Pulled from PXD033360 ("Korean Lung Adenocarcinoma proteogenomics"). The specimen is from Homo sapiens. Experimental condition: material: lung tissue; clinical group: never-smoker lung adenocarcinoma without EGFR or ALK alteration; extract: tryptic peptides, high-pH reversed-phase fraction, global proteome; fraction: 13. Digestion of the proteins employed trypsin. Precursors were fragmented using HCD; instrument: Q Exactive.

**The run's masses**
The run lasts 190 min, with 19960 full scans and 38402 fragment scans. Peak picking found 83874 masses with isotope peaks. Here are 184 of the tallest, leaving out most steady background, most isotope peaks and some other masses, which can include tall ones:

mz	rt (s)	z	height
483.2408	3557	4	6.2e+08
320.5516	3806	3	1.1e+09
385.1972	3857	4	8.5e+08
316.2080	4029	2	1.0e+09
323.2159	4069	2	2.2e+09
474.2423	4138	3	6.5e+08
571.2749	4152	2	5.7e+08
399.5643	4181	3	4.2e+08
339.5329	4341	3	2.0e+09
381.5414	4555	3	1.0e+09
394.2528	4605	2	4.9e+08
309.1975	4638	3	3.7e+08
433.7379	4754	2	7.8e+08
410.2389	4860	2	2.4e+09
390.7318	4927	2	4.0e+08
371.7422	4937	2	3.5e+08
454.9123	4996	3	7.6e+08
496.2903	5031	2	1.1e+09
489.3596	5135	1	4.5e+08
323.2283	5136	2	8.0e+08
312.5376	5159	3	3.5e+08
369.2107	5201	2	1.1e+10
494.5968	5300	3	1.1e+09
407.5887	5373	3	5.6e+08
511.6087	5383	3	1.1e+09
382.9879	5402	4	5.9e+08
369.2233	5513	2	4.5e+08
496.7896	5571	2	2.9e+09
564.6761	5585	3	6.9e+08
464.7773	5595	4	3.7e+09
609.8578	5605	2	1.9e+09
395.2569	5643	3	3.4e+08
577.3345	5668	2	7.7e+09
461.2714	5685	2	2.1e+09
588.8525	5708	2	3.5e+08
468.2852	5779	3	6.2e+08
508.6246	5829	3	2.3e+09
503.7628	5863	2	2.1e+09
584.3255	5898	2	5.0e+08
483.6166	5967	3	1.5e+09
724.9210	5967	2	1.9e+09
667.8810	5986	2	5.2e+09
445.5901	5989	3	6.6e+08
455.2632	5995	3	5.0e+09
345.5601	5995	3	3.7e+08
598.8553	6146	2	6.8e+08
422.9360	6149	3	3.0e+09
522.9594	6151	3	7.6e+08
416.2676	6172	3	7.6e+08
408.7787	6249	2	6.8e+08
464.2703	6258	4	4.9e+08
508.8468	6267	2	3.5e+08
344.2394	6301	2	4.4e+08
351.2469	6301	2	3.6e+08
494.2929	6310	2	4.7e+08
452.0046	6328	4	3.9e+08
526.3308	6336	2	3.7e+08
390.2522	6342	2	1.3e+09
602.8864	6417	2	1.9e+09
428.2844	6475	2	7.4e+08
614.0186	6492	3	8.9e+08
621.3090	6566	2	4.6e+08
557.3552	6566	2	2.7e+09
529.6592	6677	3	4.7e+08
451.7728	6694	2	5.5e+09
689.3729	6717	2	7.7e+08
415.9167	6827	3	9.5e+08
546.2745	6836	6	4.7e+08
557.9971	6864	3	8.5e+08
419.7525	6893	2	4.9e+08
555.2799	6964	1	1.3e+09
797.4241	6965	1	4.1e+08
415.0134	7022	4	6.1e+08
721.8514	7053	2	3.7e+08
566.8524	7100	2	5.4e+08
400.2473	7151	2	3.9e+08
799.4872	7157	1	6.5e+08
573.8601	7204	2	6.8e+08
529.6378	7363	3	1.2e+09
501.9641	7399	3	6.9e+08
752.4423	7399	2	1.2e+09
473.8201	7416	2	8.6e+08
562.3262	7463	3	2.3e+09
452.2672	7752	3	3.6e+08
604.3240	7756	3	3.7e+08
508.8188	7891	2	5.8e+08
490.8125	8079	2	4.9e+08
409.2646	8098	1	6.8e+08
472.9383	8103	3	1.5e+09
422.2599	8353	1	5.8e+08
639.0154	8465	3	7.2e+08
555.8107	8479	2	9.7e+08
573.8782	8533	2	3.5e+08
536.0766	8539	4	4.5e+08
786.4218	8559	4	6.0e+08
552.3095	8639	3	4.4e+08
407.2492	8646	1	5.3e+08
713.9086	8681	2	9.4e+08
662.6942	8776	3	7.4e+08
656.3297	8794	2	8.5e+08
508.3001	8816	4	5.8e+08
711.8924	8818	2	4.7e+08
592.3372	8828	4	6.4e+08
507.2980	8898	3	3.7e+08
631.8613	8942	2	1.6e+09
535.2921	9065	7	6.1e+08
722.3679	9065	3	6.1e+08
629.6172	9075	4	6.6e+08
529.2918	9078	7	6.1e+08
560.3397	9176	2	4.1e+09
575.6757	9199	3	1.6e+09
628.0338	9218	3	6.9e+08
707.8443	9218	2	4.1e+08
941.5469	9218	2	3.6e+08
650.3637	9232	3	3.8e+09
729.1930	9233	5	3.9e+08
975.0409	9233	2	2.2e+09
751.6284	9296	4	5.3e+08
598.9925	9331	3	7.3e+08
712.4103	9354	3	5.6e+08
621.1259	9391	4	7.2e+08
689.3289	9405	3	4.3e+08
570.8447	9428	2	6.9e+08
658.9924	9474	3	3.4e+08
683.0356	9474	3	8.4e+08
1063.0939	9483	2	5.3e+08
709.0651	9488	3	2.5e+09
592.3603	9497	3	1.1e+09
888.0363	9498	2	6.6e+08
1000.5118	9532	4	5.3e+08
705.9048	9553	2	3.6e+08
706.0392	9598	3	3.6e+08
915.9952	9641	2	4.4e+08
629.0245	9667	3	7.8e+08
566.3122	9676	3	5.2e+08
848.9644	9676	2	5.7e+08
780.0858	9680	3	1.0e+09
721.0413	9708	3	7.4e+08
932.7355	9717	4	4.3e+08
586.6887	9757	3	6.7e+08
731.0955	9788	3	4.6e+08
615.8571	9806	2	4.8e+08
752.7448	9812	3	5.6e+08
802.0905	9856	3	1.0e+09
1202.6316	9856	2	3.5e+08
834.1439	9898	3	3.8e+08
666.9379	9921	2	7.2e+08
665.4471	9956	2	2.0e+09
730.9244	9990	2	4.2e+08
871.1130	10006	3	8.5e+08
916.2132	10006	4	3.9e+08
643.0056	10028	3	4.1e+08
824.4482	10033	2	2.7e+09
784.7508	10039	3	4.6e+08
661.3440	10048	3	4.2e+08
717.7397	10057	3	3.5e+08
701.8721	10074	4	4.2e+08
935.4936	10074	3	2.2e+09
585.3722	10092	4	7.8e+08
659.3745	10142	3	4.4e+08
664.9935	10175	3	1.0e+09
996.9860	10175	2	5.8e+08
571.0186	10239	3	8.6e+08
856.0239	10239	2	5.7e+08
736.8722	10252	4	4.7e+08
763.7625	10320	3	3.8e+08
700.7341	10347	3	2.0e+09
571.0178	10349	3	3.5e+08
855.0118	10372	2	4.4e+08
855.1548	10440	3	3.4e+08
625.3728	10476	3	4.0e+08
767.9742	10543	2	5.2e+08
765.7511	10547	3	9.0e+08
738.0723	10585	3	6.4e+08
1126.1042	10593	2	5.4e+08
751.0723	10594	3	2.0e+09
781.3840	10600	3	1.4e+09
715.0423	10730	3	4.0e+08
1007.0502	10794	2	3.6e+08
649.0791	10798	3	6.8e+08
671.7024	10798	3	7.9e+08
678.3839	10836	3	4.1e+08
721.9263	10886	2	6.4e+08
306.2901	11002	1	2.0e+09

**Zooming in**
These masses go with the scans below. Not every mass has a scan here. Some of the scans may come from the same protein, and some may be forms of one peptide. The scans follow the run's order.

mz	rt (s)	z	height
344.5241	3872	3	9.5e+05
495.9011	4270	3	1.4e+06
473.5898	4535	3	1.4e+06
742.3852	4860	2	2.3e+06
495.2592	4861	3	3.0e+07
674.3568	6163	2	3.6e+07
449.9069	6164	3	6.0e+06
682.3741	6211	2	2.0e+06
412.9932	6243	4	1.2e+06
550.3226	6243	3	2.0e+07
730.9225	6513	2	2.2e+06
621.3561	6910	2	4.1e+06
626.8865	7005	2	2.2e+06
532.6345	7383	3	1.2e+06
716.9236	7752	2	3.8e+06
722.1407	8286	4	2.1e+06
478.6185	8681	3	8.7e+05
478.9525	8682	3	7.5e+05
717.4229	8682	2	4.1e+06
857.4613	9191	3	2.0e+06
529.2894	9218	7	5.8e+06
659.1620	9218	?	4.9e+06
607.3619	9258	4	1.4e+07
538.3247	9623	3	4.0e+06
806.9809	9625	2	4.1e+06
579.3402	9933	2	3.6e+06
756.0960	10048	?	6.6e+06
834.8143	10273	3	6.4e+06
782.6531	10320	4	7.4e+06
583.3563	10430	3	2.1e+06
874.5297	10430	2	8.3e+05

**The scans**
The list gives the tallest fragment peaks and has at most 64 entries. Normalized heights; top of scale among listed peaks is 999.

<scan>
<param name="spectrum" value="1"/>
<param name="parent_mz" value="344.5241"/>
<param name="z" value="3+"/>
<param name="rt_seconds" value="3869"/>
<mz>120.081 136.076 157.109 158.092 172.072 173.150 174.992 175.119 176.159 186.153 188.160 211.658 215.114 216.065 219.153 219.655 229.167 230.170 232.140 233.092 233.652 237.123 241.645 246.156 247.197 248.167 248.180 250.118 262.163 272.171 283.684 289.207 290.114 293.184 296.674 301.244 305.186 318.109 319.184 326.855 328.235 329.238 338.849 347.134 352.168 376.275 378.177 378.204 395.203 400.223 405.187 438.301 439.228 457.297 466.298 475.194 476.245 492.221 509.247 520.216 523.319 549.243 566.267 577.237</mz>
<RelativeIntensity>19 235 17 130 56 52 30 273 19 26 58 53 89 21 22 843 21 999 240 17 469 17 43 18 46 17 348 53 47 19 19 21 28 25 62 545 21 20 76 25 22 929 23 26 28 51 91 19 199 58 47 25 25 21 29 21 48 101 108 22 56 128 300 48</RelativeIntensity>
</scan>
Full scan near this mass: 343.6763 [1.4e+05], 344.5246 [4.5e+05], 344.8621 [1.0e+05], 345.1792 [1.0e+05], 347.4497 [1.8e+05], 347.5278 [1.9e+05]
Plausible peptides:
1. [TMT6plex]-VHGNYGR	almost certain, 99%
Source protein: Sorting nexin-4 (SNX4, O95219)
Annotated peaks: {"immonium Y": 136.076, "y1-H2O": 157.109, "y1-NH3": 158.092, "int(GN)": 172.072, "y1": 175.119, "y2-NH3": 215.114, "whole tag": 230.170, "y2": 232.140, "b2++": 233.652, "b3++": 262.163, "a1": 301.244, "b4++": 319.184, "b1": 329.238, "parent-NH3+++": 338.849, "y6++": 352.168, "y3-NH3": 378.177, "y3": 395.203, "a2": 438.301, "b2": 466.298, "y4-NH3": 492.221, "y4": 509.247, "b3": 523.319, "y5-NH3": 549.243, "y5": 566.267}

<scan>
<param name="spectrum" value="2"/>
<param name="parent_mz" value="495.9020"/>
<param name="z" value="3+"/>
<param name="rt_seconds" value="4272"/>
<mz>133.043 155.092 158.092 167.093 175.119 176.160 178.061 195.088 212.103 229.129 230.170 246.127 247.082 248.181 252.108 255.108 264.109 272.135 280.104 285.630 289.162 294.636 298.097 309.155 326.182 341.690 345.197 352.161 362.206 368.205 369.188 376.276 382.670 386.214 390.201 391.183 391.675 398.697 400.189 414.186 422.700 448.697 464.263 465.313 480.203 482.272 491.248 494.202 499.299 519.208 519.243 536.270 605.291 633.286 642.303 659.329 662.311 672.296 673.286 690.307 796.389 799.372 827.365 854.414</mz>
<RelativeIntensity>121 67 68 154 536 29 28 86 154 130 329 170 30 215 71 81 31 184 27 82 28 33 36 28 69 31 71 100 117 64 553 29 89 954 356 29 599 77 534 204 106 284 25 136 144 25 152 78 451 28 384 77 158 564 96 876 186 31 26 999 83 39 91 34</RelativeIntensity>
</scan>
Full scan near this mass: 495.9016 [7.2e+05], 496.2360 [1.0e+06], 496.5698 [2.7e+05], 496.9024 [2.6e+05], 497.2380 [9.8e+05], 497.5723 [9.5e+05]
Plausible peptides:
1. [TMT6plex]-C[Carbamidomethyl]ENGHC[Carbamidomethyl]IPNR	almost certain, 99%
Source protein: Sortilin-related receptor (SORL1, Q92673)
Annotated peaks: {"immonium C(cam)": 133.043, "y1-NH3": 158.092, "int(GH-CO)": 167.093, "y1": 175.119, "int(GH)": 195.088, "int(PN)": 212.103, "whole tag": 230.170, "y2-NH3": 272.135, "y2": 289.162, "int(HC[Carbamidomethyl])": 298.097, "a1": 362.206, "y3-H2O": 368.205, "y3-NH3": 369.188, "y3": 386.214, "b1": 390.201, "y6++": 398.697, "b5++": 414.186, "y4-NH3": 482.272, "a2": 491.248, "b6++": 494.202, "y4": 499.299, "b2": 519.243, "a3": 605.291, "b3": 633.286, "y5-NH3": 642.303, "y5": 659.329, "a4": 662.311, "b4-H2O": 672.296, "b4-NH3": 673.286, "b4": 690.307, "y6": 796.389, "a5": 799.372, "b5": 827.365}

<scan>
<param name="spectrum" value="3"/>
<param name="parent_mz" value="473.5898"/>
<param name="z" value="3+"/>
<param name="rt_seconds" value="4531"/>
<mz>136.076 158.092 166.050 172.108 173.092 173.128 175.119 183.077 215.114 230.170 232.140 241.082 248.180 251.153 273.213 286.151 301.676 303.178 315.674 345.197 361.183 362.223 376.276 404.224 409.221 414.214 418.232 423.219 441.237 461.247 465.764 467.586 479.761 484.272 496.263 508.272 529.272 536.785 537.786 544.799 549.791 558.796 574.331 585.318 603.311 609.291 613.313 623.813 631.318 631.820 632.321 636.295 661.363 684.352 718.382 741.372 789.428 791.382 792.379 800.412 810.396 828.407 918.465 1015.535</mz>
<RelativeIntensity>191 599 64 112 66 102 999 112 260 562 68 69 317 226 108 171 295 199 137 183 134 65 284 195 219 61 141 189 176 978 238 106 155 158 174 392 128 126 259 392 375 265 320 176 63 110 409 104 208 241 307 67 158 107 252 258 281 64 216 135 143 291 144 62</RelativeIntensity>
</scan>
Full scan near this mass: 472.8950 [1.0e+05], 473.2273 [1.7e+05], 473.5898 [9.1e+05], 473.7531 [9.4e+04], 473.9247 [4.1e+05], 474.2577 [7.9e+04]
Plausible peptides:
1. [TMT6plex]-DREAGSLGTAGR	almost certain, 99%
Source protein: Protein Wnt-2 (WNT2, P09544)
Annotated peaks: {"y1-NH3": 158.092, "int(TA)": 173.092, "y1": 175.119, "y2-NH3": 215.114, "whole tag": 230.170, "y2": 232.140, "b2++": 251.153, "y3-NH3": 286.151, "y3": 303.178, "b3++": 315.674, "b1": 345.197, "y4": 404.224, "b6-H2O++": 414.214, "b6++": 423.219, "y5": 461.247, "parent-H2O+++": 467.586, "b7++": 479.761, "b2-NH3": 484.272, "b8++": 508.272, "y11-NH3++": 529.272, "y11++": 537.786, "b9-H2O++": 549.791, "b9++": 558.796, "y6": 574.331, "b3-NH3": 613.313, "y7": 661.363, "b4-NH3": 684.352, "y8": 718.382, "b5-NH3": 741.372, "y9": 789.428, "b6-NH3": 828.407, "y10": 918.465, "b8": 1015.535}

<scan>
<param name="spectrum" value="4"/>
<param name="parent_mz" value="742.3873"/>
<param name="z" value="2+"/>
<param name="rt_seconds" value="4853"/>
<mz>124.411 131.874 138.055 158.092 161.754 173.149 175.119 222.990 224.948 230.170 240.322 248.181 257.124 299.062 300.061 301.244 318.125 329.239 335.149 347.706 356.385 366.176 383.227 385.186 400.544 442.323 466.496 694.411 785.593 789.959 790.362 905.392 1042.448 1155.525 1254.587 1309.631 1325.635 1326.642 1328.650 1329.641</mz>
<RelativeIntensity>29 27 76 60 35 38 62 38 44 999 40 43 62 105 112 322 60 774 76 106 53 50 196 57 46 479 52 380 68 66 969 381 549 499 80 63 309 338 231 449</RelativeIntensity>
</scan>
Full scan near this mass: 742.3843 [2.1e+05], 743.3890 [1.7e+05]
Plausible peptides:
1. [TMT6plex]-VLHDAQQQC[Carbamidomethyl]R	almost certain, 99%
Source protein: 2-hydroxyacyl-CoA lyase 2 (ILVBL, A1L0T0)
Annotated peaks: {"y1-NH3": 158.092, "y1": 175.119, "whole tag": 230.170, "int(QQ)": 257.124, "a1": 301.244, "y2-NH3": 318.125, "b1": 329.239, "y2": 335.149, "int(LHD)": 366.176, "b5++": 383.227, "int(QQQ)": 385.186, "b2": 442.323, "b4": 694.411, "y6": 790.362, "y7": 905.392, "y8": 1042.448, "y9": 1155.525}

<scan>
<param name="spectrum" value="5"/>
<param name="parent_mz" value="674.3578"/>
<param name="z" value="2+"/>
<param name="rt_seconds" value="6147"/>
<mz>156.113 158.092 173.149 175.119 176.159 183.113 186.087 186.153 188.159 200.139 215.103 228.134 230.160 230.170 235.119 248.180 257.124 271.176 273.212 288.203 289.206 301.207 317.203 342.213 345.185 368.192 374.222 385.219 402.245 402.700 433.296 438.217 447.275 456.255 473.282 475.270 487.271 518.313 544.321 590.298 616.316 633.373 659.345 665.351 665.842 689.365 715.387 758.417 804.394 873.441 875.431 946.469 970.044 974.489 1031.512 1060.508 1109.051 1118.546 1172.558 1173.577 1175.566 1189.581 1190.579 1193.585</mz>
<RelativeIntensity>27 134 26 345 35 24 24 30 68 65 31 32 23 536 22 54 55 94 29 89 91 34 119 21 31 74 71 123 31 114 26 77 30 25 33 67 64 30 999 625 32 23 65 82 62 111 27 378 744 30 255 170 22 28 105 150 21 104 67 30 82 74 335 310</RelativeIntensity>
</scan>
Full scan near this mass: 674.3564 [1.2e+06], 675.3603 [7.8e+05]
Plausible peptides:
1. [TMT6plex]-SGTDVDAANLR	almost certain, 99%
Source protein: Caspase-3 (CASP3, P42574)
Annotated peaks: {"y1-NH3": 158.092, "y1": 175.119, "int(AN)": 186.087, "int(NL-CO)": 200.139, "int(DV)": 215.103, "int(NL)": 228.134, "whole tag": 230.170, "int(AAN)": 257.124, "y2-NH3": 271.176, "y2": 288.203, "a1": 289.206, "b1": 317.203, "b2": 374.222, "y3-NH3": 385.219, "y3": 402.245, "a3": 447.275, "y4-NH3": 456.255, "y4": 473.282, "b3": 475.270, "y5": 544.321, "b4": 590.298, "y6": 659.345, "parent-H2O++": 665.351, "parent-NH3++": 665.842, "b5": 689.365, "y7": 758.417, "b6": 804.394, "y8": 873.441, "b7": 875.431, "b8": 946.469, "y9": 974.489, "y10": 1031.512, "b9": 1060.508}

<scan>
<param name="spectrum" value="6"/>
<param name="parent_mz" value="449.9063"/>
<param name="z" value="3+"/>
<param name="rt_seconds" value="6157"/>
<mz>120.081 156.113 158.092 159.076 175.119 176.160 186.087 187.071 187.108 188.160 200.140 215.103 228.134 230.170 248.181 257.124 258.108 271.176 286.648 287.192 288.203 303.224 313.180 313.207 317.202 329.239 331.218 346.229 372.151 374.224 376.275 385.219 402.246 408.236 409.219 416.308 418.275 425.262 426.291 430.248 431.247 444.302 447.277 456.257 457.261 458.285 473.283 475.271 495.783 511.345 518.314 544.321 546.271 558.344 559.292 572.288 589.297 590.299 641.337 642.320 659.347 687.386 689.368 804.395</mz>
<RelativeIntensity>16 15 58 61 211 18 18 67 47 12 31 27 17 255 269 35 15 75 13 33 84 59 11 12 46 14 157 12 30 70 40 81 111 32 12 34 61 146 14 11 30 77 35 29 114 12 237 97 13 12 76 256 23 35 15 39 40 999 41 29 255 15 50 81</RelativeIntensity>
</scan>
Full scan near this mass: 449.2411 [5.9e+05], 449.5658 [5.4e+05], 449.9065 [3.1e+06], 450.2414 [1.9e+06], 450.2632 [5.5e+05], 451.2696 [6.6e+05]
Same neutral mass as scan 5, in a different charge state and at about the same time. Recurring here: that scan's b5, b6, y1, y2, y3, y4, y5 and y6.
Plausible peptides:
1. [TMT6plex]-SGTDVDAANLR	almost certain, 99%
Source protein: Caspase-3 (CASP3, P42574)
Annotated peaks: {"y1-NH3": 158.092, "int(GT)": 159.076, "y1": 175.119, "int(AN)": 186.087, "int(DA)": 187.071, "int(DV-CO)": 187.108, "int(NL-CO)": 200.140, "int(DV)": 215.103, "int(NL)": 228.134, "whole tag": 230.170, "int(AAN)": 257.124, "int(DAA)": 258.108, "y2-NH3": 271.176, "y2": 288.203, "b1": 317.202, "a2": 346.229, "int(DAAN)": 372.151, "b2": 374.224, "y3-NH3": 385.219, "y3": 402.246, "a3": 447.277, "y4-NH3": 456.257, "b3-H2O": 457.261, "y4": 473.283, "b3": 475.271, "y5": 544.321, "b4-H2O": 572.288, "b4": 590.299, "y6-H2O": 641.337, "y6-NH3": 642.320, "y6": 659.347, "b5": 689.368, "b6": 804.395}

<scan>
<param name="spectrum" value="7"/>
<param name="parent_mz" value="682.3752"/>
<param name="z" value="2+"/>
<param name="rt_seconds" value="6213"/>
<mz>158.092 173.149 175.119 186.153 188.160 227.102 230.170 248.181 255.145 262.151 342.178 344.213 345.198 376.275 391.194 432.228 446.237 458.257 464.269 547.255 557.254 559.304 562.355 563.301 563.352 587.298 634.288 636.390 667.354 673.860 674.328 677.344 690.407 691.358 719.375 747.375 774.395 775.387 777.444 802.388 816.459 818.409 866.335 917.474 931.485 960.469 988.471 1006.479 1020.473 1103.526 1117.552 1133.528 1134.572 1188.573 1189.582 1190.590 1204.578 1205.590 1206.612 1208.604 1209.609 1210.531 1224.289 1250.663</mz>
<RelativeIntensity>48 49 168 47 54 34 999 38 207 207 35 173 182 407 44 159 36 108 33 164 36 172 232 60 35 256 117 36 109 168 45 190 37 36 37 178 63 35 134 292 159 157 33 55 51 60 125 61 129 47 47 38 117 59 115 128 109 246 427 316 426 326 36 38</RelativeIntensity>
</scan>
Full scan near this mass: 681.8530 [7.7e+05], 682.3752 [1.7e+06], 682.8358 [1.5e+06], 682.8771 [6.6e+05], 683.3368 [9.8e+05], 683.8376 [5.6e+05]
Plausible peptides:
1. [TMT6plex]-NNESQWK[TMT6plex]	almost certain, 99%
Source protein: Ubiquitin conjugation factor E4 B (UBE4B, O95155)
Annotated peaks: {"whole tag": 230.170, "b1": 344.213, "y1": 376.275, "b2": 458.257, "a3": 559.304, "y2": 562.355, "b3": 587.298, "parent-NH3++": 673.860, "b4": 674.328, "y3": 690.407, "a5": 774.395, "y4": 777.444, "b5": 802.388, "a6": 960.469, "b6": 988.471}

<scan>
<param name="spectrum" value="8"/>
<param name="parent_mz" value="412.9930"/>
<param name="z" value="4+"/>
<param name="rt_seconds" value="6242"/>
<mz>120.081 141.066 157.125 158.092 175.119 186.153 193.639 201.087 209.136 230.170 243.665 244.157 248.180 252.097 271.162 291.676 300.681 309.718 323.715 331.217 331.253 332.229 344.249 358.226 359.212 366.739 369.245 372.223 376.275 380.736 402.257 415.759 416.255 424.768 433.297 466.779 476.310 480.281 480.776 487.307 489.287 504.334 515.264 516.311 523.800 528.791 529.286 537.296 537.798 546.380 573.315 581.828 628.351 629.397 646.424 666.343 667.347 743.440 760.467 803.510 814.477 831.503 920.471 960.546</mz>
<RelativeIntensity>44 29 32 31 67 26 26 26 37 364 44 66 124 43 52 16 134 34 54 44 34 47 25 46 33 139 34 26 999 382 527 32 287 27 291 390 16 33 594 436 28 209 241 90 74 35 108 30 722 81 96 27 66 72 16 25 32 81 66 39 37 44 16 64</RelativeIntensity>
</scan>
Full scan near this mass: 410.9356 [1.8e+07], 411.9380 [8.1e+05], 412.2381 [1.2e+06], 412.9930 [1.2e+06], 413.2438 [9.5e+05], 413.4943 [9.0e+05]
Plausible peptides:
1. [TMT6plex]-RFLNAENAQK[TMT6plex]	almost certain, 99%
Source protein: Ran-specific GTPase-activating protein (RANBP1, P43487)
Annotated peaks: {"immonium F": 120.081, "b1++": 193.639, "int(AE)": 201.087, "whole tag": 230.170, "y2-NH3++": 244.157, "b3++": 323.715, "b4-NH3++": 372.223, "y1": 376.275, "b4++": 380.736, "b5++": 416.255, "b6++": 480.776, "y2-NH3": 487.307, "y2": 504.334, "b2-NH3": 516.311, "b7-H2O++": 528.791, "b7-NH3++": 529.286, "b7++": 537.798, "b8++": 573.315, "b3-NH3": 629.397, "b3": 646.424, "b4-NH3": 743.440, "b4": 760.467, "a5": 803.510, "b5-NH3": 814.477, "b5": 831.503, "b6": 960.546}

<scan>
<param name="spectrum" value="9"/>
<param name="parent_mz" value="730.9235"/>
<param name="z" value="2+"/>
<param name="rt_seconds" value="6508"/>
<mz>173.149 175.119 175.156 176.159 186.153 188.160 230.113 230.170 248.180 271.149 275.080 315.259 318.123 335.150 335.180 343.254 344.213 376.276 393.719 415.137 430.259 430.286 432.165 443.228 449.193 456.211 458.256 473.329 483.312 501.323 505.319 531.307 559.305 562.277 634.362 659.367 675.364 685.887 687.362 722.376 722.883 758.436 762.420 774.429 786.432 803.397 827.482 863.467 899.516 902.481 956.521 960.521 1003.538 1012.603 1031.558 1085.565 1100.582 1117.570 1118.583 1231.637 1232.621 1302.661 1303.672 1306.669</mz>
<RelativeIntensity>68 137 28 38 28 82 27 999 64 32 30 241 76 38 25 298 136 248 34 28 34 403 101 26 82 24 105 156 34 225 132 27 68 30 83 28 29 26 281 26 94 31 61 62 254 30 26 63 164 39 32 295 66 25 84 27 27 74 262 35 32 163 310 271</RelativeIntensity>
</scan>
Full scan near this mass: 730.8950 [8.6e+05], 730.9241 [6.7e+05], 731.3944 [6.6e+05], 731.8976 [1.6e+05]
Plausible peptides:
1. [TMT6plex]-ISAPTQEEK[TMT6plex]	almost certain, 99%
Source protein: Cytohesin-2 (CYTH2, Q99418)
Annotated peaks: {"whole tag": 230.170, "a1": 315.259, "b1": 343.254, "y1": 376.276, "b2": 430.286, "int(PTQE)": 456.211, "a3": 473.329, "b3-H2O": 483.312, "b3": 501.323, "y2": 505.319, "y3": 634.362, "y4": 762.420, "b6": 827.482, "y5": 863.467, "b7": 956.521, "y6": 960.521, "y7": 1031.558, "b8": 1085.565, "y8-H2O": 1100.582, "y8": 1118.583}
Probable second peptide in the scan: [TMT6plex]-NNTQVLINC[Carbamidomethyl]R, charge 2, m/z 730.89; its peaks: y1 175.119, y2 335.150, y3 449.193, b2 458.256, b3 559.305, y4 562.277, y5 675.364, b4 687.362, y6 774.429, b5 786.432, b6 899.516, y7 902.481, y8 1003.538, b7 1012.603, y9 1117.570

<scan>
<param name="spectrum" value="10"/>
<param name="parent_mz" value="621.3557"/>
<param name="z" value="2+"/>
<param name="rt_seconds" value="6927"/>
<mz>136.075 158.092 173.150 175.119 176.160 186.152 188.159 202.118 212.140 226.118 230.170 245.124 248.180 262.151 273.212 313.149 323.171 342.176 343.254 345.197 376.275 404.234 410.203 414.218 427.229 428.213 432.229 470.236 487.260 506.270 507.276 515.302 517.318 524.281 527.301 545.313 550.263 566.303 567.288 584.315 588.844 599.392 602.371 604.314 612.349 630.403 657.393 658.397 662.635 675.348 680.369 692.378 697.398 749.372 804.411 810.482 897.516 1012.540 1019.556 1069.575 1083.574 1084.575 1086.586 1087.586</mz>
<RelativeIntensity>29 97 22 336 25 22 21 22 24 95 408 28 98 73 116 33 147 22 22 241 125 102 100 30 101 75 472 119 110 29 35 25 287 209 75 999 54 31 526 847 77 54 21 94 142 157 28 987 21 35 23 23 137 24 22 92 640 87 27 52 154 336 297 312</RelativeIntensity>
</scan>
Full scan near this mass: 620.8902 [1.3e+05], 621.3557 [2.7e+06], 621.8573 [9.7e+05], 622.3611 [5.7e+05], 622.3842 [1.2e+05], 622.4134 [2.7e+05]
Plausible peptides:
1. [TMT6plex]-DSLIPPQSR	almost certain, 99%
Source protein: LEM domain-containing protein 2 (LEMD2, Q8NC56)
Annotated peaks: {"y1-NH3": 158.092, "y1": 175.119, "int(PQ)": 226.118, "whole tag": 230.170, "y2-NH3": 245.124, "y2": 262.151, "int(PQS)": 313.149, "int(PPQ)": 323.171, "b1": 345.197, "a2": 404.234, "int(PPQS)": 410.203, "b2-H2O": 414.218, "b2": 432.229, "y4-NH3": 470.236, "y4": 487.260, "a3": 517.318, "b3-H2O": 527.301, "b3": 545.313, "y5-H2O": 566.303, "y5-NH3": 567.288, "y5": 584.315, "parent-H2O++": 612.349, "a4": 630.403, "b4": 658.397, "y6-NH3": 680.369, "y6": 697.398, "y7": 810.482, "y8": 897.516}

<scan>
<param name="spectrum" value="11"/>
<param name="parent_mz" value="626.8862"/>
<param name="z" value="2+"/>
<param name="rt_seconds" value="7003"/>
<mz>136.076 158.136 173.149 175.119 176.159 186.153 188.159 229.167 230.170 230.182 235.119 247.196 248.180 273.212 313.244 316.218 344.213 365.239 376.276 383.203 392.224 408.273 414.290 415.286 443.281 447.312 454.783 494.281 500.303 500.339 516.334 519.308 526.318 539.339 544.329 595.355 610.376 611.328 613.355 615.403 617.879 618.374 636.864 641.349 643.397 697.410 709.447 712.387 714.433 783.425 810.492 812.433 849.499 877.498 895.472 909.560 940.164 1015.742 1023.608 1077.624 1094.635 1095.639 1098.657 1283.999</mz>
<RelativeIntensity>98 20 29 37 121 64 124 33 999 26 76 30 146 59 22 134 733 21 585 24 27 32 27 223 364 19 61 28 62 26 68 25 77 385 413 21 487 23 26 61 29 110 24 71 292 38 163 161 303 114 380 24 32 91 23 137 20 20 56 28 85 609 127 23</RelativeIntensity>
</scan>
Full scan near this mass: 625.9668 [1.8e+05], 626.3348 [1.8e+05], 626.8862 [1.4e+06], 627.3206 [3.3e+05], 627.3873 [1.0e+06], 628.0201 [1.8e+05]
Plausible peptides:
1. [TMT6plex]-NVTVAYK[TMT6plex]	almost certain, 99%
Source protein: Testis-expressed protein 264 (TEX264, Q9Y6I9)
Annotated peaks: {"immonium Y": 136.076, "whole tag": 230.170, "a1": 316.218, "b1": 344.213, "y1": 376.276, "a2": 415.286, "b2": 443.281, "a3": 516.334, "b3-H2O": 526.318, "y2": 539.339, "b3": 544.329, "y3": 610.376, "a4": 615.403, "parent-H2O++": 617.879, "parent-NH3++": 618.374, "b4": 643.397, "b5-NH3": 697.410, "y4": 709.447, "b5": 714.433, "y5": 810.492, "a6": 849.499, "b6": 877.498, "y6": 909.560}

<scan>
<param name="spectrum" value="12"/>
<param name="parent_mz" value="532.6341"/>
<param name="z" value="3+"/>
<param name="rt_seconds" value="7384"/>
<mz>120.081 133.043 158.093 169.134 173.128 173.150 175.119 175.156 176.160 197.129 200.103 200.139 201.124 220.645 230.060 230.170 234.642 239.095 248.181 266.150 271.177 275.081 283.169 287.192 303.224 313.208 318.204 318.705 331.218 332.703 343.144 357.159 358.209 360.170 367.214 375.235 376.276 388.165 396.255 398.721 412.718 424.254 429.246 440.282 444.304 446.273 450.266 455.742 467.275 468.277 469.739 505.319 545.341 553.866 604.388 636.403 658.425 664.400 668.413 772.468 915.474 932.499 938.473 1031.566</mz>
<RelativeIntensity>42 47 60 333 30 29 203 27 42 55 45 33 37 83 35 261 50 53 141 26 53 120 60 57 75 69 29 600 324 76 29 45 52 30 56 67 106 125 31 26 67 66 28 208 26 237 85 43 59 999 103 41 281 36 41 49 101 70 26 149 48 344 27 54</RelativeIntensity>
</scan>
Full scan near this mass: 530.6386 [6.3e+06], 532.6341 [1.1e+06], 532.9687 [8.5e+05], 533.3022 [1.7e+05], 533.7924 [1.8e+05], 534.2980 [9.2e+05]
Plausible peptides:
1. [TMT6plex]-THPVC[Carbamidomethyl]NLVASLR	almost certain, 99%
Source protein: Ubiquitin conjugation factor E4 B (UBE4B, O95155)
Annotated peaks: {"immonium C(cam)": 133.043, "y1-NH3": 158.093, "int(PV-CO)": 169.134, "int(SL-CO)": 173.128, "y1": 175.119, "int(PV)": 197.129, "int(SL)": 201.124, "whole tag": 230.170, "b2++": 234.642, "y2-NH3": 271.177, "int(C[Carbamidomethyl]N)": 275.081, "b3++": 283.169, "a1": 303.224, "b1": 331.218, "b4++": 332.703, "int(PVC[Carbamidomethyl])": 357.159, "y3-NH3": 358.209, "y3": 375.235, "int(C[Carbamidomethyl]NL)": 388.165, "b5++": 412.718, "y4-NH3": 429.246, "a2": 440.282, "y4": 446.273, "b2-H2O": 450.266, "b2": 468.277, "b6++": 469.739, "y5": 545.341, "a4": 636.403, "y6": 658.425, "b4": 664.400, "y7": 772.468, "y8-NH3": 915.474, "y8": 932.499, "b6": 938.473, "y9": 1031.566}

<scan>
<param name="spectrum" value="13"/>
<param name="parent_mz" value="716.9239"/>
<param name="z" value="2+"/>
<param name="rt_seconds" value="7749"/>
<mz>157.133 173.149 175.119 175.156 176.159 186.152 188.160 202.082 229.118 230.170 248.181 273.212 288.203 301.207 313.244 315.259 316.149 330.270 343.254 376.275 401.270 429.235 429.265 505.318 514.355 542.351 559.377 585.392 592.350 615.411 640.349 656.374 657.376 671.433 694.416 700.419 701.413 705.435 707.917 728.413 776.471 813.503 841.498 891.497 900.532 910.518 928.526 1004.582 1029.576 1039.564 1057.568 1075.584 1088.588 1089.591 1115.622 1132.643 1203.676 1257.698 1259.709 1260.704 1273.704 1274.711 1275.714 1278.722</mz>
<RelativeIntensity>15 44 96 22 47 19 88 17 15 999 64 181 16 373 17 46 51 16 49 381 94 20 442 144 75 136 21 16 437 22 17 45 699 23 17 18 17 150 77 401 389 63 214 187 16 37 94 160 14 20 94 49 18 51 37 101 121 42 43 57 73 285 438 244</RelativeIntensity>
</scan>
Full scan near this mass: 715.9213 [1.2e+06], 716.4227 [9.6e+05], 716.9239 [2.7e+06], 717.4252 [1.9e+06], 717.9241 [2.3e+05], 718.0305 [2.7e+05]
Plausible peptides:
1. [TMT6plex]-AQLDAISEK[TMT6plex]	almost certain, 99%
Source protein: Nondiscriminating glutamyl-tRNA synthetase EARS2, mitochondrial (EARS2, Q5JPH6)
Annotated peaks: {"int(LD)": 229.118, "whole tag": 230.170, "a1": 273.212, "b1": 301.207, "y1": 376.275, "a2": 401.270, "b2": 429.265, "y2": 505.318, "a3": 514.355, "b3": 542.351, "y3": 592.350, "b4-NH3": 640.349, "b4": 657.376, "a5": 700.419, "y4": 705.435, "parent-H2O++": 707.917, "b5": 728.413, "y5": 776.471, "a6": 813.503, "b6": 841.498, "y6": 891.497, "a7": 900.532, "b7-H2O": 910.518, "b7": 928.526, "y7": 1004.582, "a8": 1029.576, "b8-H2O": 1039.564, "b8": 1057.568, "y8-NH3": 1115.622, "y8": 1132.643}

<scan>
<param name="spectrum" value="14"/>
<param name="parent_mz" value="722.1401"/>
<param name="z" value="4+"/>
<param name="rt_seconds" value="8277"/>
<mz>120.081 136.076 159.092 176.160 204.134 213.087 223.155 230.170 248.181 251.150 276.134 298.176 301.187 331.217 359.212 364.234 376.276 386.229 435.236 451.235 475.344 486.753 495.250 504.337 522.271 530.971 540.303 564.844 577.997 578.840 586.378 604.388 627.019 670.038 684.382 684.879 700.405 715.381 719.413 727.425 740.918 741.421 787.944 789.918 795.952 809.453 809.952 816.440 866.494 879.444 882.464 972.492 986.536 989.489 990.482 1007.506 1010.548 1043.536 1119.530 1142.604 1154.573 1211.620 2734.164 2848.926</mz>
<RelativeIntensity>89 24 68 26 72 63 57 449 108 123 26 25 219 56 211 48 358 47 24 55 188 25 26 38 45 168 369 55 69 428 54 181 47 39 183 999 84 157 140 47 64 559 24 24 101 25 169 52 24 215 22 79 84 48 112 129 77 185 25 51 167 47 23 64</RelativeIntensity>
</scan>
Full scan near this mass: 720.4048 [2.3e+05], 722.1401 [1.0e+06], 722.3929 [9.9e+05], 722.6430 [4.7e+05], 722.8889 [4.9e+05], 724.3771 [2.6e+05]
Plausible peptides:
1. [TMT6plex]-EPTQNK[TMT6plex]PDLHLFQC[Carbamidomethyl]DEVK[TMT6plex]	almost certain, 99%
Source protein: Epidermal growth factor receptor kinase substrate 8 (EPS8, Q12929)
Annotated peaks: {"immonium F": 120.081, "int(PD)": 213.087, "int(LH-CO)": 223.155, "whole tag": 230.170, "int(LH)": 251.150, "int(FQ)": 276.134, "a1": 331.217, "b1": 359.212, "int(LHL)": 364.234, "y1": 376.276, "y2": 475.344, "y6-H2O++": 495.250, "b10+++": 540.303, "b11+++": 577.997, "b6++": 578.840, "y3-H2O": 586.378, "y3": 604.388, "b12+++": 627.019, "b8++": 684.879, "y4": 719.413, "b9++": 741.421, "b10++": 809.952, "b11++": 866.494, "y5": 879.444, "y6-H2O": 989.489, "y6-NH3": 990.482, "y6": 1007.506, "y7": 1154.573}

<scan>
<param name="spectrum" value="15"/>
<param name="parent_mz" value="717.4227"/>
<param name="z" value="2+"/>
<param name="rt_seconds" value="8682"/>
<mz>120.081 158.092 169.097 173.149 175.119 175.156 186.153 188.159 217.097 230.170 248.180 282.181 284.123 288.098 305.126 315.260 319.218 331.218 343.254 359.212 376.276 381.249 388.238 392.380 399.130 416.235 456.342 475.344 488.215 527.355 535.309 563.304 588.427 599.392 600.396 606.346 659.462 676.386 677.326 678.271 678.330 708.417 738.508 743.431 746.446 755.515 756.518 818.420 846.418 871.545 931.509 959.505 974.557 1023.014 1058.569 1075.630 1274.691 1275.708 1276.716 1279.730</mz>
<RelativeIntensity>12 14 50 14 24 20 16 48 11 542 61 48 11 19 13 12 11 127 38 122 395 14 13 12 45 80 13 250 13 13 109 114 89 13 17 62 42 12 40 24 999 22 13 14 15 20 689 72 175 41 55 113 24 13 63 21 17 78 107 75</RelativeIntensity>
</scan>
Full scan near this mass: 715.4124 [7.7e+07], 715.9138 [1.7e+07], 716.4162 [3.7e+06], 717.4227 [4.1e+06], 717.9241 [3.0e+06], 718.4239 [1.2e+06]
Plausible peptides:
1. [TMT6plex]-EGFDPAIVK[TMT6plex]	almost certain, 99%
Source protein: Long-chain fatty acid transport protein 4 (SLC27A4, Q6P1M0)
Annotated peaks: {"immonium F": 120.081, "int(PA)": 169.097, "whole tag": 230.170, "int(PAI)": 282.181, "int(DPA)": 284.123, "a1": 331.218, "b1": 359.212, "y1": 376.276, "int(PAIV)": 381.249, "a2": 388.238, "b2": 416.235, "y2": 475.344, "a3": 535.309, "b3": 563.304, "y3": 588.427, "y4": 659.462, "b4": 678.330, "parent-H2O++": 708.417, "y5": 756.518, "a6": 818.420, "b6": 846.418, "y6": 871.545, "a7": 931.509, "b7": 959.505, "b8": 1058.569, "y8": 1075.630}

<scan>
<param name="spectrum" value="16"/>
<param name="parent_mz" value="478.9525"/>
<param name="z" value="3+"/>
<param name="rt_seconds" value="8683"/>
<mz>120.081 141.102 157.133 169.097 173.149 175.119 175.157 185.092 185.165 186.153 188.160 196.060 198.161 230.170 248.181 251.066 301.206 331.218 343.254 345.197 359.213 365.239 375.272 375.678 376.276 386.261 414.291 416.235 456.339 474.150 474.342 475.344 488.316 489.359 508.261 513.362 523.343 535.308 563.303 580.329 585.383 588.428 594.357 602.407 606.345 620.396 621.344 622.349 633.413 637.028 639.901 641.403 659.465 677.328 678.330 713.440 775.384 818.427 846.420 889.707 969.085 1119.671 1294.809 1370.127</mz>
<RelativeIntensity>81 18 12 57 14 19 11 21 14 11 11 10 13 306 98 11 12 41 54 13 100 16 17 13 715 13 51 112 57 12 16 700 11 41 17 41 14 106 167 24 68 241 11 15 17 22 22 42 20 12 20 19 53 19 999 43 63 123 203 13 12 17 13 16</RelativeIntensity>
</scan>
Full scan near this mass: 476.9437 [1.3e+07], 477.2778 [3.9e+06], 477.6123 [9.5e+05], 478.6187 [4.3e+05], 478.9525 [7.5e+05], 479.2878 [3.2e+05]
Plausible peptides:
1. [TMT6plex]-EGFDPAIVK[TMT6plex] via the M+1 peak	almost certain, 99%
Source protein: Long-chain fatty acid transport protein 4 (SLC27A4, Q6P1M0)
Annotated peaks: {"immonium F": 120.081, "int(PA-CO)": 141.102, "int(PA)": 169.097, "whole tag": 230.170, "a1": 331.218, "b1": 359.213, "y1": 376.276, "b2": 416.235, "y2": 475.344, "a3": 535.308, "b3": 563.303, "y3": 588.428, "y4": 659.465, "b4": 678.330, "b5": 775.384, "a6": 818.427, "b6": 846.420}

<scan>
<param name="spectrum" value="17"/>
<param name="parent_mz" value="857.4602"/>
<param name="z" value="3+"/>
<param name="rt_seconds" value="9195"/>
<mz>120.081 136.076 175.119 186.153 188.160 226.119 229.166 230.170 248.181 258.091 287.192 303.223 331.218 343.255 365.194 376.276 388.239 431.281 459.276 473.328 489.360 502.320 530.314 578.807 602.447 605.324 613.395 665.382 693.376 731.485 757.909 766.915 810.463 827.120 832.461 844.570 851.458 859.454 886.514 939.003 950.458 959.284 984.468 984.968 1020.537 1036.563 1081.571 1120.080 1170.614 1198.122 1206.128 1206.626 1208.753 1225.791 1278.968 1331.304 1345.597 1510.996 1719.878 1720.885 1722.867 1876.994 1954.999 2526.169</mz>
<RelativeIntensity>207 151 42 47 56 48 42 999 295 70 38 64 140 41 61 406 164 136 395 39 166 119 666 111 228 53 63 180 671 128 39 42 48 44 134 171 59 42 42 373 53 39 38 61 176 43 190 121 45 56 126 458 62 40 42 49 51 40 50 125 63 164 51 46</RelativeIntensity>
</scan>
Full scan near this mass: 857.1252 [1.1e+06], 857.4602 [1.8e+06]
Plausible peptides:
1. [TMT6plex]-TGAAYPC[Carbamidomethyl]FC[Carbamidomethyl]SPQRLELLK[TMT6plex] via the M+1 peak	almost certain, 99%
Source protein: Nondiscriminating glutamyl-tRNA synthetase EARS2, mitochondrial (EARS2, Q5JPH6)
Annotated peaks: {"immonium F": 120.081, "immonium Y": 136.076, "int(PQ)": 226.119, "whole tag": 230.170, "int(PC[Carbamidomethyl])": 258.091, "a1": 303.223, "b1": 331.218, "y1": 376.276, "b2": 388.239, "a3": 431.281, "b3": 459.276, "y2": 489.360, "a4": 502.320, "b4": 530.314, "y3": 602.447, "y8++": 613.395, "a5": 665.382, "b5": 693.376, "y4": 731.485, "y11++": 810.463, "y5": 844.570, "parent-NH3+++": 851.458, "y13++": 939.003, "b7": 950.458, "b15++": 984.468, "b15++ 13C": 984.968, "y14++": 1020.537, "y17++": 1120.080, "y8-NH3": 1208.753, "y8": 1225.791, "y13": 1876.994}

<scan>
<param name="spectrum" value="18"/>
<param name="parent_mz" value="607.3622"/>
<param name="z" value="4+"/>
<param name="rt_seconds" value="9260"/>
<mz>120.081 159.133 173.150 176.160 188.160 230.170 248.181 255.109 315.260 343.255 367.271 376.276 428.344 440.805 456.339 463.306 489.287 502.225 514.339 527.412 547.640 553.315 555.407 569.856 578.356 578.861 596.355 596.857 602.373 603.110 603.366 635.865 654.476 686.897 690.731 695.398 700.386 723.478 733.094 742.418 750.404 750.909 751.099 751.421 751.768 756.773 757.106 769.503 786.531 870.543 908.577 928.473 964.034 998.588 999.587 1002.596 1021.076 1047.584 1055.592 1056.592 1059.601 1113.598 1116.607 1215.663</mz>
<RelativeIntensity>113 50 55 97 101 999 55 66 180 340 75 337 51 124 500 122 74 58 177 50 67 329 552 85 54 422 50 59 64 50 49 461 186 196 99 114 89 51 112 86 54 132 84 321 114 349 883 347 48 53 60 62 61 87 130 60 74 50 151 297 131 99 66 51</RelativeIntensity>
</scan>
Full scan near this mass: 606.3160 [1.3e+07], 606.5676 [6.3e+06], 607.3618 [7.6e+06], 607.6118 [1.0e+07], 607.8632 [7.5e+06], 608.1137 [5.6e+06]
Plausible peptides:
1. [TMT6plex]-LLVVDRETDEFFK[TMT6plex]K[TMT6plex]	almost certain, 99%
Source protein: Na(+)/H(+) exchange regulatory cofactor NHE-RF1 (NHERF1, O14745)
Annotated peaks: {"immonium F": 120.081, "whole tag": 230.170, "a1": 315.260, "b1": 343.255, "y2++": 367.271, "y1": 376.276, "a2": 428.344, "y3++": 440.805, "b2": 456.339, "b6++": 463.306, "int(DRET)": 502.225, "y4++": 514.339, "a3": 527.412, "y9+++": 553.315, "b3": 555.407, "y5-H2O++": 569.856, "b8++": 578.356, "y5++": 578.861, "parent-NH3++++": 603.110, "parent-NH3++++ 13C": 603.366, "b9++": 635.865, "b4": 654.476, "y7++": 686.897, "y13+++": 695.398, "b10++": 700.386, "y8-H2O++": 742.418, "y8++": 751.421, "b5": 769.503, "b6-NH3": 908.577}

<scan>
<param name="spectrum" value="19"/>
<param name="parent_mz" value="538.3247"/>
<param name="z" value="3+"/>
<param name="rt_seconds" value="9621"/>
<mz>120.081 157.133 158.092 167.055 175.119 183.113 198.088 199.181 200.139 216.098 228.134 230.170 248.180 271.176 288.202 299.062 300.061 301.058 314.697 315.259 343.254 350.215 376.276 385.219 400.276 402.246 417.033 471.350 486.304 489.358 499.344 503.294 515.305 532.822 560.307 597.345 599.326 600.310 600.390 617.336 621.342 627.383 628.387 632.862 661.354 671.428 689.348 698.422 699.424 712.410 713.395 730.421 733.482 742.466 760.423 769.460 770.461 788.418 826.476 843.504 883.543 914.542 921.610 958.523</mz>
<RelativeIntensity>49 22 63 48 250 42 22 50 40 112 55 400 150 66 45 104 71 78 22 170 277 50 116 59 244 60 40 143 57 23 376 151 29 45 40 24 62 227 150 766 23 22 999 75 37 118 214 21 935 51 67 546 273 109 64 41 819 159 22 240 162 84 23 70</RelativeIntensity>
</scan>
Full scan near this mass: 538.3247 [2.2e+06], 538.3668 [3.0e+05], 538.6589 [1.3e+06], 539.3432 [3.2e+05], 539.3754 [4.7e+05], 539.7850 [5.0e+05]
Plausible peptides:
1. [TMT6plex]-LGVEAALINTNLR	almost certain, 99%
Source protein: Long-chain fatty acid transport protein 4 (SLC27A4, Q6P1M0)
Annotated peaks: {"y1-NH3": 158.092, "y1": 175.119, "int(NT-H2O)": 198.088, "int(IN-CO)": 200.139, "int(NT)": 216.098, "int(IN)": 228.134, "whole tag": 230.170, "y2-NH3": 271.176, "y2": 288.202, "a1": 315.259, "b1": 343.254, "y3-NH3": 385.219, "b2": 400.276, "y3": 402.246, "a3": 471.350, "b3": 499.344, "y4": 503.294, "y5-H2O": 599.326, "y5-NH3": 600.310, "a4": 600.390, "y5": 617.336, "b4": 628.387, "a5": 671.428, "b5": 699.424, "y6-H2O": 712.410, "y6-NH3": 713.395, "y6": 730.421, "a6": 742.466, "b6": 770.461, "y7-NH3": 826.476, "y7": 843.504, "b7": 883.543, "y8": 914.542}

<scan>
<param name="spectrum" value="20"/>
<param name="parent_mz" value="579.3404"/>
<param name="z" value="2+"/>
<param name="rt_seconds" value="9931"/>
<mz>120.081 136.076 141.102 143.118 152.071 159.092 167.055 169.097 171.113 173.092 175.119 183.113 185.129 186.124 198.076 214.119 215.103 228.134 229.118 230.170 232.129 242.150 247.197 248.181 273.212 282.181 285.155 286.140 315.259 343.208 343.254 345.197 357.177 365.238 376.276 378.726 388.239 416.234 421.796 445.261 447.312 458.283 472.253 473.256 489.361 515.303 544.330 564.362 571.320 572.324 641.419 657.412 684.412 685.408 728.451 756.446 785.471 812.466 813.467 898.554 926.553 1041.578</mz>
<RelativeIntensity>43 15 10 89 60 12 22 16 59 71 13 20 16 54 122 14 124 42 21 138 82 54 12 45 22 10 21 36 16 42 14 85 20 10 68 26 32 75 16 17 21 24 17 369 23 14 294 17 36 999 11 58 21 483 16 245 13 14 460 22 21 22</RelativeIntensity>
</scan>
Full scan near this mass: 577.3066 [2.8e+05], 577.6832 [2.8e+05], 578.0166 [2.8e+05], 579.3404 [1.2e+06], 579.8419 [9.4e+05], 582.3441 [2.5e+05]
Plausible peptides:
1. [TMT6plex]-DAGVIAGLNV	almost certain, 99%
Source protein: Heat shock 70 kDa protein 1A (HSPA1A, P0DMV8) (or a close relative)
Annotated peaks: {"int(GL-CO)": 143.118, "int(GL)": 171.113, "int(IA)": 185.129, "y2-H2O": 214.119, "y2-NH3": 215.103, "int(LN)": 228.134, "whole tag": 230.170, "y2": 232.129, "int(IAG)": 242.150, "int(GLN)": 285.155, "b1": 345.197, "a2": 388.239, "b2": 416.234, "a3": 445.261, "b3": 473.256, "a4": 544.330, "b4": 572.324, "a5": 657.412, "b5": 685.408, "a6": 728.451, "b6": 756.446, "a7": 785.471, "b7": 813.467, "a8": 898.554, "b8": 926.553}

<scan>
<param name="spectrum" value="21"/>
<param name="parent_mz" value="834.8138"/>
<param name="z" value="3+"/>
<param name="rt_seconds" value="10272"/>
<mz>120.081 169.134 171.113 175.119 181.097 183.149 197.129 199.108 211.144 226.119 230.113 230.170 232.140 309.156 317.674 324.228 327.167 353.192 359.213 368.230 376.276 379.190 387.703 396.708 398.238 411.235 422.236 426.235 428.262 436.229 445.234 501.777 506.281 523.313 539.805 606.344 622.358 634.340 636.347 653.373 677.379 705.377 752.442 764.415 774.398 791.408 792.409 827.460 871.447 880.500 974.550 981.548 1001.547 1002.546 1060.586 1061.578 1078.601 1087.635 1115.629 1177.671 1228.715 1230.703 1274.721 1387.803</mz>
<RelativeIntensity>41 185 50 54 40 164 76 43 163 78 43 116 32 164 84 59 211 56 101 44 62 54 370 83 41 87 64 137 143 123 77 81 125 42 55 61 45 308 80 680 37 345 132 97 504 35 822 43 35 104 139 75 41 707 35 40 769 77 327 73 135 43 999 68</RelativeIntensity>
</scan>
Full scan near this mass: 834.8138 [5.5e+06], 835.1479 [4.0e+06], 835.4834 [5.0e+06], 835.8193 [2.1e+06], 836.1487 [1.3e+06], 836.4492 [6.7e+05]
Plausible peptides:
1. [TMT6plex]-EFQASPLLLPVPTQVPQPVGR	almost certain, 99%
Source protein: Coiled-coil domain-containing protein 22 (CCDC22, O60826)
Annotated peaks: {"immonium F": 120.081, "int(PV-CO)": 169.134, "int(PT-CO)": 171.113, "y1": 175.119, "int(PT-H2O)": 181.097, "int(PL-CO)": 183.149, "int(PV)": 197.129, "int(PT)": 199.108, "int(PL)": 211.144, "int(PQ)": 226.119, "int(TQ)": 230.113, "whole tag": 230.170, "y2": 232.140, "int(PTQ-H2O)": 309.156, "int(PLL)": 324.228, "int(PTQ)": 327.167, "b1": 359.213, "y4-NH3": 411.235, "int(VPTQ)": 426.235, "y4": 428.262, "b2": 506.281, "y10++": 539.805, "a3": 606.344, "int(PVPTQV)": 622.358, "b3": 634.340, "y6-NH3": 636.347, "y6": 653.373, "a4": 677.379, "b4": 705.377, "y7": 752.442, "a5": 764.415, "b5-H2O": 774.398, "b5": 792.409, "b6-H2O": 871.447, "y8": 880.500, "a7": 974.550, "y9": 981.548, "b7": 1002.546, "y10-H2O": 1060.586, "y10-NH3": 1061.578, "y10": 1078.601, "a8": 1087.635, "b8": 1115.629, "y11": 1177.671, "b9": 1228.715, "y12": 1274.721, "y13": 1387.803}

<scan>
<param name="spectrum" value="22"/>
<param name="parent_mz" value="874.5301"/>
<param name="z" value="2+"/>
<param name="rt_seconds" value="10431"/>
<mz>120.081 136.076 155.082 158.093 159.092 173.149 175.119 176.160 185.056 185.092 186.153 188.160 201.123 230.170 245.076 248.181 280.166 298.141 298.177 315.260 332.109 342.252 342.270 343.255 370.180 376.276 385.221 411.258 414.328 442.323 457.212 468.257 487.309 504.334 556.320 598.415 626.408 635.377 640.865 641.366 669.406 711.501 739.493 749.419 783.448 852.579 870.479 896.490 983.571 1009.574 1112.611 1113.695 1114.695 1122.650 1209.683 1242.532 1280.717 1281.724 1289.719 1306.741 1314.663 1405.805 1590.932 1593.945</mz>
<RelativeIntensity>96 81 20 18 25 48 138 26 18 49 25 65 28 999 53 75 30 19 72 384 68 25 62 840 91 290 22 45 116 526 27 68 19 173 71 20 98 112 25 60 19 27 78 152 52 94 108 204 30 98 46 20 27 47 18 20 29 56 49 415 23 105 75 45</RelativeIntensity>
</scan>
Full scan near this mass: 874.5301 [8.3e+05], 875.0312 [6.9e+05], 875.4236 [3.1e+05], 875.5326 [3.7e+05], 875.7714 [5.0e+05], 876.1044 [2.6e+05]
Plausible peptides:
1. [TMT6plex]-IVPSLLFNMQK[TMT6plex]	almost certain, 99%
Source protein: Protein EFR3 homolog A (EFR3A, Q14156)
Annotated peaks: {"immonium F": 120.081, "int(PS)": 185.092, "int(SL)": 201.123, "whole tag": 230.170, "int(PSL-H2O)": 280.166, "int(PSL)": 298.177, "a1": 315.260, "b1": 343.255, "y1": 376.276, "int(PSLL)": 411.258, "a2": 414.328, "b2": 442.323, "y2-NH3": 487.309, "y2": 504.334, "a4": 598.415, "b4": 626.408, "y3": 635.377, "a5": 711.501, "b5": 739.493, "y4": 749.419, "b6": 852.579, "y5": 896.490, "y6": 1009.574, "b8": 1113.695, "b8 13C": 1114.695, "y7": 1122.650, "y8": 1209.683, "y9-NH3": 1289.719, "y9": 1306.741, "y10": 1405.805}

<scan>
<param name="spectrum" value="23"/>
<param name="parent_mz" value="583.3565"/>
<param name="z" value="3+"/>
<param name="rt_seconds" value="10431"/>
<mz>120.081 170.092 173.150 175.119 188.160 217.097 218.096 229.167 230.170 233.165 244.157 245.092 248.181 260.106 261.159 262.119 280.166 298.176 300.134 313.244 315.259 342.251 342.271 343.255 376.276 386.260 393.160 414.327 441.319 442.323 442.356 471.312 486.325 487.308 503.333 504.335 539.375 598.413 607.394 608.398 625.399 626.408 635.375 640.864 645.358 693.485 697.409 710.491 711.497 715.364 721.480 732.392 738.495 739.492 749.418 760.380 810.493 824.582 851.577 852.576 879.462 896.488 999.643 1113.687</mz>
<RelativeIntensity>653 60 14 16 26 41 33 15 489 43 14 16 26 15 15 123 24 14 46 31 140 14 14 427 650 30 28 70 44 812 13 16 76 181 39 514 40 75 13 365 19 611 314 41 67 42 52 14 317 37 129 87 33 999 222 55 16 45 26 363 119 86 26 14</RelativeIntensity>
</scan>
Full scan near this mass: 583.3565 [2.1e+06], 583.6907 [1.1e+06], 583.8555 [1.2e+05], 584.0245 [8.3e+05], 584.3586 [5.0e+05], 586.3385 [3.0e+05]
The same neutral mass as scan 22, at another charge and at about the same time. Shared peaks include that scan's b5, b6, b8, y1, y2, y3, y4 and y5.
Plausible peptides:
1. [TMT6plex]-IVPSLLFNMQK[TMT6plex]	almost certain, 99%
Source protein: Protein EFR3 homolog A (EFR3A, Q14156)
Annotated peaks: {"immonium F": 120.081, "whole tag": 230.170, "int(LF-CO)": 233.165, "y2-NH3++": 244.157, "int(MQ)": 260.106, "int(LF)": 261.159, "int(FN)": 262.119, "int(PSL-H2O)": 280.166, "int(PSL)": 298.176, "a1": 315.259, "b1": 343.255, "y1": 376.276, "int(FNM)": 393.160, "a2": 414.327, "b2": 442.323, "y2-H2O": 486.325, "y2-NH3": 487.308, "y2": 504.335, "b3": 539.375, "a4": 598.413, "b4-H2O": 608.398, "b4": 626.408, "y3": 635.375, "y9-NH3++": 645.358, "a5": 711.497, "b5-H2O": 721.480, "y4-NH3": 732.392, "b5": 739.492, "y4": 749.418, "a6": 824.582, "b6": 852.576, "y5-NH3": 879.462, "y5": 896.488, "b7": 999.643, "b8": 1113.687}

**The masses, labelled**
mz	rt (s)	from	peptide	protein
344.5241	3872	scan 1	[TMT6plex]-VHGNYGR	SNX4
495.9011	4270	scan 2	[TMT6plex]-C[Carbamidomethyl]ENGHC[Carbamidomethyl]IPNR	SORL1
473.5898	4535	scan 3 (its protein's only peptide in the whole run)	[TMT6plex]-DREAGSLGTAGR	WNT2 (rests on one peptide)
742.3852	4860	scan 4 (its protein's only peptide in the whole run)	[TMT6plex]-VLHDAQQQC[Carbamidomethyl]R	ILVBL (rests on one peptide)
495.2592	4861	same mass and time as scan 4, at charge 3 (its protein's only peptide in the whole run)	[TMT6plex]-VLHDAQQQC[Carbamidomethyl]R	ILVBL (rests on one peptide)
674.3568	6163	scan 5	[TMT6plex]-SGTDVDAANLR	CASP3
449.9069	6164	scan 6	[TMT6plex]-SGTDVDAANLR	CASP3
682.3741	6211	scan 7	[TMT6plex]-NNESQWK[TMT6plex]	UBE4B
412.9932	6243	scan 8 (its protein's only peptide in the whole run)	[TMT6plex]-RFLNAENAQK[TMT6plex]	RANBP1 (rests on one peptide)
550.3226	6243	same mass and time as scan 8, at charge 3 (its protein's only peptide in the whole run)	[TMT6plex]-RFLNAENAQK[TMT6plex]	RANBP1 (rests on one peptide)
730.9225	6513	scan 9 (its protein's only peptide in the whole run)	[TMT6plex]-ISAPTQEEK[TMT6plex]	CYTH2 (rests on one peptide)
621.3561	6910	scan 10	[TMT6plex]-DSLIPPQSR	LEMD2
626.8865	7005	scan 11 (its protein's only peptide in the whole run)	[TMT6plex]-NVTVAYK[TMT6plex]	TEX264 (rests on one peptide)
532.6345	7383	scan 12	[TMT6plex]-THPVC[Carbamidomethyl]NLVASLR	UBE4B
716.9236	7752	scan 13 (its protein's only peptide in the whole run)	[TMT6plex]-AQLDAISEK[TMT6plex]	EARS2 (rests on one peptide)
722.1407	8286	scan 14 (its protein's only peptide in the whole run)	[TMT6plex]-EPTQNK[TMT6plex]PDLHLFQC[Carbamidomethyl]DEVK[TMT6plex]	EPS8 (rests on one peptide)
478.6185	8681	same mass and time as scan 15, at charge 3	[TMT6plex]-EGFDPAIVK[TMT6plex]	SLC27A4
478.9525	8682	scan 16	[TMT6plex]-EGFDPAIVK[TMT6plex] via the M+1 peak	SLC27A4
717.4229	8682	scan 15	[TMT6plex]-EGFDPAIVK[TMT6plex]	SLC27A4
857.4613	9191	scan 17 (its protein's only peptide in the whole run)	[TMT6plex]-TGAAYPC[Carbamidomethyl]FC[Carbamidomethyl]SPQRLELLK[TMT6plex] via the M+1 peak	EARS2 (rests on one peptide)
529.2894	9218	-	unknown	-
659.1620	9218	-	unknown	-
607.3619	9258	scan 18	[TMT6plex]-LLVVDRETDEFFK[TMT6plex]K[TMT6plex]	NHERF1
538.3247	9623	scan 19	[TMT6plex]-LGVEAALINTNLR	SLC27A4
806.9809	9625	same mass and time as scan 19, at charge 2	[TMT6plex]-LGVEAALINTNLR	SLC27A4
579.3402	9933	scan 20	[TMT6plex]-DAGVIAGLNV	HSPA1A (or a close relative)
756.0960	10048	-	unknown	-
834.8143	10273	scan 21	[TMT6plex]-EFQASPLLLPVPTQVPQPVGR	CCDC22
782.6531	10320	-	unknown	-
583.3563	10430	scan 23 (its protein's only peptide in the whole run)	[TMT6plex]-IVPSLLFNMQK[TMT6plex]	EFR3A (rests on one peptide)
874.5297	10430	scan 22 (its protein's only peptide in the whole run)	[TMT6plex]-IVPSLLFNMQK[TMT6plex]	EFR3A (rests on one peptide)

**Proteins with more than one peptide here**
- Scans 7 and 12: 2 peptides of Ubiquitin conjugation factor E4 B (UBE4B, O95155). These scans cover residues 559-570 and 795-801 of its 1302 residues.
- Scans 13 and 17: 2 peptides of Nondiscriminating glutamyl-tRNA synthetase EARS2, mitochondrial (EARS2, Q5JPH6). These scans cover residues 134-151 and 433-441 of its 523 residues.
- Scans 15, 16 and 19: 2 peptides of Long-chain fatty acid transport protein 4 (SLC27A4, Q6P1M0). These scans cover residues 149-161 and 604-612 of its 643 residues.